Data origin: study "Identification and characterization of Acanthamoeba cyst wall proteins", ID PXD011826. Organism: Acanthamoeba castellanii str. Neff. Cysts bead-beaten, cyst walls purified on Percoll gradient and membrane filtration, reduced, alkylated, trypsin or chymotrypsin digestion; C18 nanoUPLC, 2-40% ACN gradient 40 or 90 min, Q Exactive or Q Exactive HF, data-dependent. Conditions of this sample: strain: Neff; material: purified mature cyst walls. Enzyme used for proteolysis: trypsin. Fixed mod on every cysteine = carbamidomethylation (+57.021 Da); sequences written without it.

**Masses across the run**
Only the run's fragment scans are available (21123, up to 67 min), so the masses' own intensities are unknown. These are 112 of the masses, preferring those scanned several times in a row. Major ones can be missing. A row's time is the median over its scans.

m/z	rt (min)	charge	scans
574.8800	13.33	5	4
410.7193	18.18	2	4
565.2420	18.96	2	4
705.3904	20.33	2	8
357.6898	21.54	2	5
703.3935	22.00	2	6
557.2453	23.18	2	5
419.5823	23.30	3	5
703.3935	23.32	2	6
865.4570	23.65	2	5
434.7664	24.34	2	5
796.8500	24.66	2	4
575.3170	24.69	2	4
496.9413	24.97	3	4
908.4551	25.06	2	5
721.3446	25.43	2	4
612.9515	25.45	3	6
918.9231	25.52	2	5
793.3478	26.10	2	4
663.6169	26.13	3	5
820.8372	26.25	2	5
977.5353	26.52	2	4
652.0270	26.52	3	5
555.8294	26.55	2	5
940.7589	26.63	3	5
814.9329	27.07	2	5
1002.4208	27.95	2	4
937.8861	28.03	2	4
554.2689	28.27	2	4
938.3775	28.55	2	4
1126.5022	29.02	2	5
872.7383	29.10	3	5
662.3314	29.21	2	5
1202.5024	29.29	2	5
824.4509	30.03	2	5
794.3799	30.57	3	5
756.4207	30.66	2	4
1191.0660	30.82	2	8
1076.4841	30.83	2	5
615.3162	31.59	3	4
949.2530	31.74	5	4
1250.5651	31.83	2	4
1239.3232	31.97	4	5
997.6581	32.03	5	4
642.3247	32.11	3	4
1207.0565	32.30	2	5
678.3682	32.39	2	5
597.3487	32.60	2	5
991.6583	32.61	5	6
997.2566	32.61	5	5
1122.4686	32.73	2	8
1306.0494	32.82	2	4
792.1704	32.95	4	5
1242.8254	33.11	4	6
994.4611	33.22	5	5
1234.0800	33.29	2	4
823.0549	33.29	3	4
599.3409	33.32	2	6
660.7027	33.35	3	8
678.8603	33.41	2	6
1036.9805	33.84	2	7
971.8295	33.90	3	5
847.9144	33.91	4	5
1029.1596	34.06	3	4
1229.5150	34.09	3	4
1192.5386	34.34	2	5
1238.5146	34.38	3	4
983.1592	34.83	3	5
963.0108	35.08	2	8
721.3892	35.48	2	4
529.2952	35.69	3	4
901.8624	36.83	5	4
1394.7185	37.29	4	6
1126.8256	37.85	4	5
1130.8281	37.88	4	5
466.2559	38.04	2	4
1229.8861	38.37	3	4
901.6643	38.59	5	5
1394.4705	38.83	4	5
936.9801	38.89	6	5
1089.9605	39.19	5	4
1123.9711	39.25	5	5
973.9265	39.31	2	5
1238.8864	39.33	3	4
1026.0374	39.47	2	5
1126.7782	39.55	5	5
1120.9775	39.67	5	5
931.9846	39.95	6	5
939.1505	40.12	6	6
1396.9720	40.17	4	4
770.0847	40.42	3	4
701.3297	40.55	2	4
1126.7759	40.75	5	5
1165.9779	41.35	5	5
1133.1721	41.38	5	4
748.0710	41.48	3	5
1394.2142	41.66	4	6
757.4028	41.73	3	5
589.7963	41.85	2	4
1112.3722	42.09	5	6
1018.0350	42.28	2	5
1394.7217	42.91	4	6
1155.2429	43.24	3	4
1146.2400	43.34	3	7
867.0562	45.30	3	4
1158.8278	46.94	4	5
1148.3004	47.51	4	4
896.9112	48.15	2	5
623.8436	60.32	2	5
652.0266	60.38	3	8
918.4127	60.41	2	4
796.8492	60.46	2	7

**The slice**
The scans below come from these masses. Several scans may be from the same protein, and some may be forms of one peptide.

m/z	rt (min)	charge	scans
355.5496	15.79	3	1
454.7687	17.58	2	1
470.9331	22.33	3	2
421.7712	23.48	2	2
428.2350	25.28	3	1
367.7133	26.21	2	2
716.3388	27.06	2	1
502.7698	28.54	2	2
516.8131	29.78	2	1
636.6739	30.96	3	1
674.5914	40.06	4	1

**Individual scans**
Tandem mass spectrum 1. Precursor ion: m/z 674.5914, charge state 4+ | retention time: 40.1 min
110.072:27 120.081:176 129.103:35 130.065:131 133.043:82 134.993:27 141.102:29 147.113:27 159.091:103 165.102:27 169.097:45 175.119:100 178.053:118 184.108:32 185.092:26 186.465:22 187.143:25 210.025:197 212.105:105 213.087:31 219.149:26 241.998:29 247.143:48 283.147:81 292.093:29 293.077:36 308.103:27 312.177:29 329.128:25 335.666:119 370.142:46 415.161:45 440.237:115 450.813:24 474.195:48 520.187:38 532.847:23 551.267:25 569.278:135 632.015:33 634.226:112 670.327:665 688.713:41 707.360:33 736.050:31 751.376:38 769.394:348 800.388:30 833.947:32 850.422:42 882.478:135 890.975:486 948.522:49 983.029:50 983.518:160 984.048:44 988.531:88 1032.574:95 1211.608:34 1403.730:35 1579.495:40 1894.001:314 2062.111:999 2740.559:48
Peptide matches:
1) NPDFCPAINLDRLWTLVTEQHR [confident, 99%]
Source protein: 60S ribosomal protein L27a, putative (ACA1_376690, L8HGC7)
Fragment assignments:
y17 2062.111
y5 670.327
y14++ 890.975
y6 769.394
y15 1894.001
F immonium 120.081
y8 983.518
y7 882.478
y4 569.278
y5++ 335.666
y3 440.237
b5 634.226
b2 212.105
W immonium 159.091
y1 175.119
C(cam) immonium 133.043
y16++ 983.029
b4 474.195
internal PA 169.097
internal PDFC 520.187
y6-H2O 751.376
y15+++ 632.015
y13++ 833.947
a2 184.108
internal PD 213.087
y2 312.177
internal PA-CO 141.102
H immonium 110.072
internal PD-CO 185.092
internal CPA 329.128
y4-H2O 551.267

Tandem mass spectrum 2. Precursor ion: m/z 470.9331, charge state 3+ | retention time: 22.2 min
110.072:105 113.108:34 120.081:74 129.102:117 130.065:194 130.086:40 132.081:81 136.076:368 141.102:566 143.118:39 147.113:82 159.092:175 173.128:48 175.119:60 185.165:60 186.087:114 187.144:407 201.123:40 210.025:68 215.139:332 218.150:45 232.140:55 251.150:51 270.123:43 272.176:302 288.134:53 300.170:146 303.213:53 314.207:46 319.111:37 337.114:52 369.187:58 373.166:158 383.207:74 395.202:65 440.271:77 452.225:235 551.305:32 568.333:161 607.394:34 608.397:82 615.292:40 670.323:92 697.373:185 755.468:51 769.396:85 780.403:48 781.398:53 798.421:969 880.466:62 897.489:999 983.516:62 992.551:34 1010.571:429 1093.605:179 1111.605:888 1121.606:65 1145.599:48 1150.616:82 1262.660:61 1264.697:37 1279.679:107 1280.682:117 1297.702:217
Peptide matches:
1) LWTLVTEQHRK [confident, 99%]
Source protein: 60S ribosomal protein L27a, putative (ACA1_376690, L8HGC7)
Fragment assignments:
y7 897.489
y6 798.421
y8 1010.571
internal TL-CO 187.144
internal TL 215.139
a2 272.176
y10 1297.702
y5 697.373
y9-H2O 1093.605
W immonium 159.092
y4 568.333
b2 300.170
y1-H2O 129.102
y10-NH3 1280.682
y10-H2O 1279.679
H immonium 110.072
y1 147.113
y3 440.271
b3-H2O 383.207
y7-NH3 880.466
y2 303.213
internal WT 288.134
y6-NH3 781.398
y6-H2O 780.403
internal VT-CO 173.128
internal TLV 314.207
internal WT-H2O 270.123
internal VT 201.123
y1-NH3 130.086
y4-NH3 551.305

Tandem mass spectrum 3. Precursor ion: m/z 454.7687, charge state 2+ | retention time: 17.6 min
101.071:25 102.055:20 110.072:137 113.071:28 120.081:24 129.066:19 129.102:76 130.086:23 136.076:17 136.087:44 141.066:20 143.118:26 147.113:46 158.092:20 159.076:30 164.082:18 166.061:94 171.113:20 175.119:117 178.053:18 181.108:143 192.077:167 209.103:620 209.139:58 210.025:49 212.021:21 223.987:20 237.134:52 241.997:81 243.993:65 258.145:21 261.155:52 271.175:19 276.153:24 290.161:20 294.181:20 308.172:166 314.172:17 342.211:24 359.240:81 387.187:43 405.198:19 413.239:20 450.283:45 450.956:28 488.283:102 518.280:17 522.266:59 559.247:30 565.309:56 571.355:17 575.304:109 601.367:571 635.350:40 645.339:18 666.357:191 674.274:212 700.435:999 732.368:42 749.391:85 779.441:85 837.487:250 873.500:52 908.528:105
Peptide matches:
1) AHVIEALR [confident, 99%]
Source protein: Ribosomal protein L10, putative (ACA1_061530, L8GXX4)
Fragment assignments:
y6 700.435
b2 209.103
y5 601.367
y7 837.487
b3 308.172
a2 181.108
H immonium 110.072
y1 175.119
precursor 908.528
y4 488.283
y3 359.240
internal HV-CO 209.139
internal HV 237.134
y3-NH3 342.211
b3-H2O 290.161
E immonium 102.055
internal VIEA 413.239
y1-NH3 158.092
y2-NH3 271.175
internal IEA 314.172

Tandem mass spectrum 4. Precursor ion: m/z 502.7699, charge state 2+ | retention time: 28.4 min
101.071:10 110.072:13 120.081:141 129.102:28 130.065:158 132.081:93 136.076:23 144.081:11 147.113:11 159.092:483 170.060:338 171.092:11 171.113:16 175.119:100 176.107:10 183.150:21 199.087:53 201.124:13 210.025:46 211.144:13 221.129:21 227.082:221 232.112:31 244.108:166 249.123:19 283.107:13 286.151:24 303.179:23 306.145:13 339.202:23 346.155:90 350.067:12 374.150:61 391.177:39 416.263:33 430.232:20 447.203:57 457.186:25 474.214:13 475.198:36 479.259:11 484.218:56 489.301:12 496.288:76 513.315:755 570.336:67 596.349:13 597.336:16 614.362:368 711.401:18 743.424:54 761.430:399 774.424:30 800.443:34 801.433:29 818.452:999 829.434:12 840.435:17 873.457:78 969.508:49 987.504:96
Peptide matches:
1) WGFTPLQR [confident, 99%]
Source protein: Ribosomal protein L10, putative (ACA1_061530, L8GXX4)
Fragment assignments:
y7 818.452
y4 513.315
W immonium 159.092
y6 761.430
y5 614.362
b2 244.108
F immonium 120.081
y1 175.119
y4-NH3 496.288
y6-H2O 743.424
b3 391.177
y7-H2O 800.443
y3 416.263
y7-NH3 801.433
y2-NH3 286.151
internal PLQ 339.202
y2 303.179
internal FT-CO 221.129
internal PL-CO 183.150
internal FT 249.123
y5-NH3 597.336
b4-H2O 474.214
y5-H2O 596.349
internal PL 211.144
internal GFT 306.145
Q immonium 101.071

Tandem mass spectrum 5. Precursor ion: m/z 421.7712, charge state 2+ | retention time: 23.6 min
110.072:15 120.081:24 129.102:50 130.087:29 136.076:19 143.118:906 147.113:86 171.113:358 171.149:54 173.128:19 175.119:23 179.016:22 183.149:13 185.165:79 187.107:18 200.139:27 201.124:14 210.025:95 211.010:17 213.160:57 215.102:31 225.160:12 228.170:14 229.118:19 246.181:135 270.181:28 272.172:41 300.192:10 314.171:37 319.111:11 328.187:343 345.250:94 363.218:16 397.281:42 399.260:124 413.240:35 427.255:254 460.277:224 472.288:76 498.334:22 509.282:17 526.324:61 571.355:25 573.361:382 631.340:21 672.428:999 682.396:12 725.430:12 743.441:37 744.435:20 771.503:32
Peptide matches:
1) AVVIDVVK [confident, 99%]
Source protein: 60S ribosomal protein L27a, putative (ACA1_376690, L8HGC7)
Fragment assignments:
y6 672.428
a2 143.118
y5 573.361
b2 171.113
internal VID 328.187
internal VVID 427.255
y4 460.277
y2 246.181
y3 345.250
y1 147.113
internal VI-CO 185.165
internal VI 213.160
y1-H2O 129.102
internal DVV 314.171
y7 771.503
internal DV 215.102
y1-NH3 130.087
b3 270.181
internal ID 229.118
internal DV-CO 187.107
y2-H2O 228.170
internal ID-CO 201.124

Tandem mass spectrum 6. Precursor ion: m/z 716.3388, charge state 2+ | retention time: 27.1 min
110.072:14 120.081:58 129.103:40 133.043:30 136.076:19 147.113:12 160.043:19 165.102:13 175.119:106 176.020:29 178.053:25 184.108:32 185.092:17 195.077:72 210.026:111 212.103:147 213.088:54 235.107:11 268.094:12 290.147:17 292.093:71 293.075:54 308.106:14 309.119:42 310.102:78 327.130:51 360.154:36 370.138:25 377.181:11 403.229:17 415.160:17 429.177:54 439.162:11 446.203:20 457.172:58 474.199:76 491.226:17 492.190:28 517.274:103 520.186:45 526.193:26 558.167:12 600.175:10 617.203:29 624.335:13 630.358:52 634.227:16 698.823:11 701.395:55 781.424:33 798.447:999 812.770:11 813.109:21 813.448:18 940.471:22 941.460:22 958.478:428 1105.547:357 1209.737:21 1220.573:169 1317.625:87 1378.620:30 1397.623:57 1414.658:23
Relative to scan 1, this peptide measures about 1263.67 Da lighter. Shared peaks include that scan's b2, b4, b5 and y1. Moved by the same mass: that scan's y17 to 798.447 (y7 here).
Peptide matches:
1) NPDFCPAINLDR [confident, 99%]
Source protein: 60S ribosomal protein L27a, putative (ACA1_376690, L8HGC7)
Fragment assignments:
y7 798.447
y8 958.478
y9 1105.547
y10 1220.573
b2 212.103
y1 175.119
y4 517.274
y11 1317.625
b3-NH3 310.102
b4 474.199
b2-NH3 195.077
b4-NH3 457.172
F immonium 120.081
y6 701.395
internal PD 213.088
y5 630.358
b3 327.130
internal PDFC 520.186
b3-H2O 309.119
internal PDF 360.154
y7-NH3 781.424
a2 184.108
C(cam) immonium 133.043
b5-NH3 617.203
y8-NH3 941.460
y8-H2O 940.471
a4 446.203
internal PD-CO 185.092
y3 403.229
y2 290.147
b5 634.227
internal FC 308.106
internal PAINLD 624.335

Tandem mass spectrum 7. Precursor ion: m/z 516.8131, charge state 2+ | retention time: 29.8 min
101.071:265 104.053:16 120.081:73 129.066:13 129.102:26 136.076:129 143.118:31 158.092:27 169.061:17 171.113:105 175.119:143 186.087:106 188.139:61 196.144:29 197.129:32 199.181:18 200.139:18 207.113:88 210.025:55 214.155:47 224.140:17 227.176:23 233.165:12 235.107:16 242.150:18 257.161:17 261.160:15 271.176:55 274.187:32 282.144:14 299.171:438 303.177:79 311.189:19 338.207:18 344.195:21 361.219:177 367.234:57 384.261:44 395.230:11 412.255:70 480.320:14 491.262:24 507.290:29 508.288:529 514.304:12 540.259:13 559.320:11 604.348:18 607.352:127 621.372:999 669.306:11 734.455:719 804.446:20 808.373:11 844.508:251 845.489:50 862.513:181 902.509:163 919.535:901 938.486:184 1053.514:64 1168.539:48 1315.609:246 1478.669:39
Peptide matches:
1) IGQILFSVR [confident, 99%]
Source protein: Ribosomal protein L10, putative (ACA1_061530, L8GXX4)
Fragment assignments:
y5 621.372
y8 919.535
y6 734.455
y4 508.288
b3 299.171
Q immonium 101.071
y7-H2O 844.508
y7 862.513
y3 361.219
y8-NH3 902.509
y1 175.119
internal GQ 186.087
b2 171.113
internal FS-CO 207.113
F immonium 120.081
b4 412.255
a3 271.176
y7-NH3 845.489
internal QI-CO 214.155
a4 384.261
y2 274.187
a2 143.118
y1-NH3 158.092
y4-NH3 491.262
internal IL 227.176
y3-NH3 344.195
y5++ 311.189
internal IL-CO 199.181
y5-NH3 604.348
internal QI 242.150
y2-NH3 257.161
internal FS 235.107
internal LF 261.160
b3-NH3 282.144
internal LF-CO 233.165
b4-NH3 395.230

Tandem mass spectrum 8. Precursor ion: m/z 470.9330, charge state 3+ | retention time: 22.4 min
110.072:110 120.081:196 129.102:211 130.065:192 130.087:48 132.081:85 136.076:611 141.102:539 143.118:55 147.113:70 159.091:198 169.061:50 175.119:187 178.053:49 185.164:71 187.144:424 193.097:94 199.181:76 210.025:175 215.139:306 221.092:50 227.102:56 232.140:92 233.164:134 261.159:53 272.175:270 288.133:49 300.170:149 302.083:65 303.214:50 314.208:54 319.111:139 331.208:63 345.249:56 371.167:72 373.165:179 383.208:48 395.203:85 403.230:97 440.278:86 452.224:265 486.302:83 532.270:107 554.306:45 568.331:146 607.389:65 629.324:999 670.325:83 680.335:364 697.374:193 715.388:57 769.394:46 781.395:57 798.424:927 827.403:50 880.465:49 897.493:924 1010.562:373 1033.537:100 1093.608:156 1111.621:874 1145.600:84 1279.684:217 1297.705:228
Same precursor as scan 2 and at about the same time. Shared peaks include scan 2's y2, y3, y4, y5, y6, y7, y8 and y10.
Peptide matches:
1) LWTLVTEQHRK [confident, 99%]
Source protein: 60S ribosomal protein L27a, putative (ACA1_376690, L8HGC7)
Fragment assignments:
y6 798.424
y7 897.493
y9 1111.621
internal TL-CO 187.144
y8 1010.562
internal TL 215.139
a2 272.175
y10 1297.705
y10-H2O 1279.684
y1-H2O 129.102
W immonium 159.091
y5 697.374
y9-H2O 1093.608
b2 300.170
y4 568.331
H immonium 110.072
y3 440.278
y1 147.113
y6-NH3 781.395
internal TLV 314.208
y2 303.214
y7-NH3 880.465
internal WT 288.133
y1-NH3 130.087
b3-H2O 383.208

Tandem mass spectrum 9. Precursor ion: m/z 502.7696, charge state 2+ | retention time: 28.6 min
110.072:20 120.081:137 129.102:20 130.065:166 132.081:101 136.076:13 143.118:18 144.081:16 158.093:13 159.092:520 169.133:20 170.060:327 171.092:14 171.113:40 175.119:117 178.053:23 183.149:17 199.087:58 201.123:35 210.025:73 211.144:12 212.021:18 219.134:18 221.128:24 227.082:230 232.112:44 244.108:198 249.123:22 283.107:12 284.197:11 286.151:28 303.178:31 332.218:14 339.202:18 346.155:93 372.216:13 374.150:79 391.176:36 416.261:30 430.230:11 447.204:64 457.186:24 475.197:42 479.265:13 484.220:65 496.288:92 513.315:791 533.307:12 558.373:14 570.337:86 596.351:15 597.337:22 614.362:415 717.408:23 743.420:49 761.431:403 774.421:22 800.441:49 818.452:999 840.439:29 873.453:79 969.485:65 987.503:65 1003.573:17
The same precursor as scan 4 and at about the same time. Recurring here: scan 4's b3, y1, y2, y3, y4, y5, y6 and y7.
Peptide matches:
1) WGFTPLQR [confident, 99%]
Source protein: Ribosomal protein L10, putative (ACA1_061530, L8GXX4)
Fragment assignments:
y7 818.452
y4 513.315
W immonium 159.092
y5 614.362
y6 761.431
b2 244.108
F immonium 120.081
y1 175.119
y4-NH3 496.288
y7-H2O 800.441
y6-H2O 743.420
b3 391.176
y2 303.178
y3 416.261
y2-NH3 286.151
internal FT-CO 221.128
internal FT 249.123
y5-NH3 597.337
internal PLQ 339.202
internal PL-CO 183.149
y5-H2O 596.351
y6-H2O++ 372.216
y1-NH3 158.093
internal PL 211.144

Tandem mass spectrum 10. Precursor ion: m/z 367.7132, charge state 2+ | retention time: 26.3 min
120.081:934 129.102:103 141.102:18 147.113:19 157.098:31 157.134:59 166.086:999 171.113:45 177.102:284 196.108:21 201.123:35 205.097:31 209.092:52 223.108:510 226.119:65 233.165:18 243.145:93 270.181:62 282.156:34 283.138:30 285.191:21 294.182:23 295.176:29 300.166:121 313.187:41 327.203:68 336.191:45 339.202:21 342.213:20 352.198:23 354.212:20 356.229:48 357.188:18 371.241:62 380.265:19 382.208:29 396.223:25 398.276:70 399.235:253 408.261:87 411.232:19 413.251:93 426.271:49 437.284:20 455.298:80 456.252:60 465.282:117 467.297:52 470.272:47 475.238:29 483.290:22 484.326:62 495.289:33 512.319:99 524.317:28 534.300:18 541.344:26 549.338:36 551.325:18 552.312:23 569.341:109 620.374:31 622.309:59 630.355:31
Peptide matches:
1) NKGVLGF [confident, 99%]
Source protein: Ribosomal protein L10, putative (ACA1_061530, L8GXX4)
Fragment assignments:
y1 166.086
F immonium 120.081
y2 223.108
b4 399.235
b3 300.166
b6 569.341
internal GV-CO 129.102
b5 512.319
b2 243.145
internal KGVL 398.276
internal GVLG 327.203
b2-NH3 226.119
a5 484.326
a4 371.241
internal GVL 270.181
y3 336.191
internal LG 171.113
b3-H2O 282.156
b5-NH3 495.289
y2-H2O 205.097
y6 620.374
internal GV 157.098
b3-NH3 283.138
b4-NH3 382.208
a6 541.344
b6-NH3 552.312
internal KGV 285.191
b6-H2O 551.325

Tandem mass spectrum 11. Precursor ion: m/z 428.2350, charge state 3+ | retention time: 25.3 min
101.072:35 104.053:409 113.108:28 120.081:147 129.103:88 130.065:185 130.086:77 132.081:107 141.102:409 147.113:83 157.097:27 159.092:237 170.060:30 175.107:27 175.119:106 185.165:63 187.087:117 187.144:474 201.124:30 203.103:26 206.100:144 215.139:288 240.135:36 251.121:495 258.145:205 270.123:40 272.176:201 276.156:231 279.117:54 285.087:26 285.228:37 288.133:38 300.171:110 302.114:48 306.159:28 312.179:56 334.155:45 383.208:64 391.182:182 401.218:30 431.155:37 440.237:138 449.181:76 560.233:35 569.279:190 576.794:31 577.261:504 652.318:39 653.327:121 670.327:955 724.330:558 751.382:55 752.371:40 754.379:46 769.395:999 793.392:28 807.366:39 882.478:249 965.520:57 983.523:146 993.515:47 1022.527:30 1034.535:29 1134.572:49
Relative to scan 8, this peptide measures about 128.09 Da lighter. The peaks in common include scan 8's b2. Shifted by that mass: that scan's y2 to 175.119 (y1 here), y3 to 312.179 (y2 here), y4 to 440.237 (y3 here), y5 to 569.279 (y4 here), y6 to 670.327 (y5 here).
Peptide matches:
1) LWTLVTEQHR [confident, 98%]
Source protein: 60S ribosomal protein L27a, putative (ACA1_376690, L8HGC7)
Fragment assignments:
y6 769.395
y5 670.327
y7 882.478
W immonium 159.092
a2 272.176
y4 569.279
y8 983.523
y3 440.237
b2 300.171
y1 175.119
b3-H2O 383.208
y8-H2O 965.520
y2 312.179
y6-H2O 751.382
y6-NH3 752.371
y5-H2O 652.318
Q immonium 101.072
y9-NH3++ 576.794
b3 401.218

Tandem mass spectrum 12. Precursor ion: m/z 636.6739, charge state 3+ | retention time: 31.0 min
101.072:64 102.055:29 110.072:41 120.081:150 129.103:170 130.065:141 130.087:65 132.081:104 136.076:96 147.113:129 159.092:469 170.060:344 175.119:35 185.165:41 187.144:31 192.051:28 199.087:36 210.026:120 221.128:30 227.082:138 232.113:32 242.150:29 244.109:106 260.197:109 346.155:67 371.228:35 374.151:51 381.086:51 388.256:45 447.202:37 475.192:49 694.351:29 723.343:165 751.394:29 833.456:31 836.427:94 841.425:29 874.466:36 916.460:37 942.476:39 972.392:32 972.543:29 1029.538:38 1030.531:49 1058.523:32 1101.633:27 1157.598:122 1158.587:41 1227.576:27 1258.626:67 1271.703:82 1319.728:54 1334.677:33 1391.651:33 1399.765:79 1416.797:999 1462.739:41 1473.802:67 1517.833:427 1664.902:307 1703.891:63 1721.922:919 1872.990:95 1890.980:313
Against scan 4, this peptide measures about 903.47 Da heavier. The peaks in common include that scan's b2. Moved by the same mass: that scan's y3 to 1319.728 (y10 here), y4 to 1416.797 (y11 here), y5 to 1517.833 (y12 here), y6 to 1664.902 (y13 here), y7 to 1721.922 (y14 here).
Peptide matches:
1) WGFTPLQREEYLQLK [confident, 99%]
Source protein: Ribosomal protein L10, putative (ACA1_061530, L8GXX4)
Fragment assignments:
y11 1416.797
y14 1721.922
W immonium 159.092
y12 1517.833
y13 1664.902
y1-H2O 129.103
F immonium 120.081
y1 147.113
y2 260.197
b2 244.109
Y immonium 136.076
y11-NH3 1399.765
y1-NH3 130.087
Q immonium 101.072
y10 1319.728
y3 388.256
y3-NH3 371.228
E immonium 102.055
internal LQ 242.150
b10-NH3 1227.576

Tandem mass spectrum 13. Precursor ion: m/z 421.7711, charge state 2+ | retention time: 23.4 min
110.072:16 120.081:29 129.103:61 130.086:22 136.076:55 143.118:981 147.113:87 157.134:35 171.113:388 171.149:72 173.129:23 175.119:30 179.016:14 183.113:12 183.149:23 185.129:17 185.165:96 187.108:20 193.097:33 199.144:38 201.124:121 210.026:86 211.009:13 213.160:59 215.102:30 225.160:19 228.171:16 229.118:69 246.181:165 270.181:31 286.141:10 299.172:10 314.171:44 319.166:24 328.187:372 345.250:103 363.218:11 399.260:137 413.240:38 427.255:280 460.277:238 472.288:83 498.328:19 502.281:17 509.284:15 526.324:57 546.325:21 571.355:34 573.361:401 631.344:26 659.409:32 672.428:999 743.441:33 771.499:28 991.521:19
The same precursor as scan 5 and at about the same time. The peaks in common include scan 5's b3, y1, y2, y3, y4, y5, y6 and y7.
Peptide matches:
1) AVVIDVVK [confident, 99%]
Source protein: 60S ribosomal protein L27a, putative (ACA1_376690, L8HGC7)
Fragment assignments:
y6 672.428
a2 143.118
y5 573.361
b2 171.113
internal VID 328.187
internal VVID 427.255
y4 460.277
y2 246.181
internal ID-CO 201.124
y3 345.250
internal VI-CO 185.165
y1 147.113
internal VV-CO 171.149
internal ID 229.118
y1-H2O 129.103
internal VI 213.160
internal DVV 314.171
internal VV 199.144
b3 270.181
internal DV 215.102
y7 771.499
y1-NH3 130.086
internal DV-CO 187.108
y2-H2O 228.171

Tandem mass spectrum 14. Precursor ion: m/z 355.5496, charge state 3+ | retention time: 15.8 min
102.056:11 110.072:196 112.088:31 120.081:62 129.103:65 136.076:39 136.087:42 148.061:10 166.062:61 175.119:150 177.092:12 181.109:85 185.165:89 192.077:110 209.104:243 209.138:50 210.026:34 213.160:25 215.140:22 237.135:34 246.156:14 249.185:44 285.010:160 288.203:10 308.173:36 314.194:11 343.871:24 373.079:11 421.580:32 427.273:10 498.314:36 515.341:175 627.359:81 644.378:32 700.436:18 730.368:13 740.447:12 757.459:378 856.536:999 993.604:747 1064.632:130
Against scan 3, this peptide measures about 156.10 Da heavier. Shared peaks include that scan's b2, b3 and y1. Shifted by that mass: scan 3's y3 to 515.341 (y4 here), y4 to 644.378 (y5 here), y5 to 757.459 (y6 here), y6 to 856.536 (y7 here), y7 to 993.604 (y8 here).
Peptide matches:
1) AHVIEALRR [confident, 99%]
Source protein: Ribosomal protein L10, putative (ACA1_061530, L8GXX4)
Fragment assignments:
y7 856.536
y8 993.604
y6 757.459
b2 209.104
H immonium 110.072
y4 515.341
y1 175.119
precursor 1064.632
internal VI-CO 185.165
a2 181.109
y5-NH3 627.359
internal HV-CO 209.138
b3 308.173
y4-NH3 498.314
internal HV 237.135
y5 644.378
R-NH3 immonium 112.088
internal VI 213.160
y6-NH3 740.447
E immonium 102.056
y2-NH3 314.194
y3-NH3 427.273

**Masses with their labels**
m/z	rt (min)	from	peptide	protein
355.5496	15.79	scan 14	AHVIEALRR	Ribosomal protein L10, putative (L8GXX4)
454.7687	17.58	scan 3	AHVIEALR	Ribosomal protein L10, putative (L8GXX4)
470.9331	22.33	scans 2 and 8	LWTLVTEQHRK	60S ribosomal protein L27a, putative (L8HGC7)
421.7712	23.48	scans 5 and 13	AVVIDVVK	60S ribosomal protein L27a, putative (L8HGC7)
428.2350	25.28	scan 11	LWTLVTEQHR	60S ribosomal protein L27a, putative (L8HGC7)
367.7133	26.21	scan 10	NKGVLGF	Ribosomal protein L10, putative (L8GXX4)
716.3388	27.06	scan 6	NPDFCPAINLDR	60S ribosomal protein L27a, putative (L8HGC7)
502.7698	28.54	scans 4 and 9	WGFTPLQR	Ribosomal protein L10, putative (L8GXX4)
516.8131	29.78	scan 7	IGQILFSVR	Ribosomal protein L10, putative (L8GXX4)
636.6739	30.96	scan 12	WGFTPLQREEYLQLK	Ribosomal protein L10, putative (L8GXX4)
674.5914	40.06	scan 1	NPDFCPAINLDRLWTLVTEQHR	60S ribosomal protein L27a, putative (L8HGC7)

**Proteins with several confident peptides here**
- Scans 1, 2, 5, 6, 8, 11 and 13: 5 peptides of 60S ribosomal protein L27a, putative (ACA1_376690, L8HGC7). These scans cover residues 98-120 and 130-137 of its 181 residues.
- Scans 3, 4, 7, 9, 10, 12 and 14: 6 peptides of Ribosomal protein L10, putative (ACA1_061530, L8GXX4). These scans cover residues 131-139, 146-154, 171-185 and 202-208 of its 208 residues.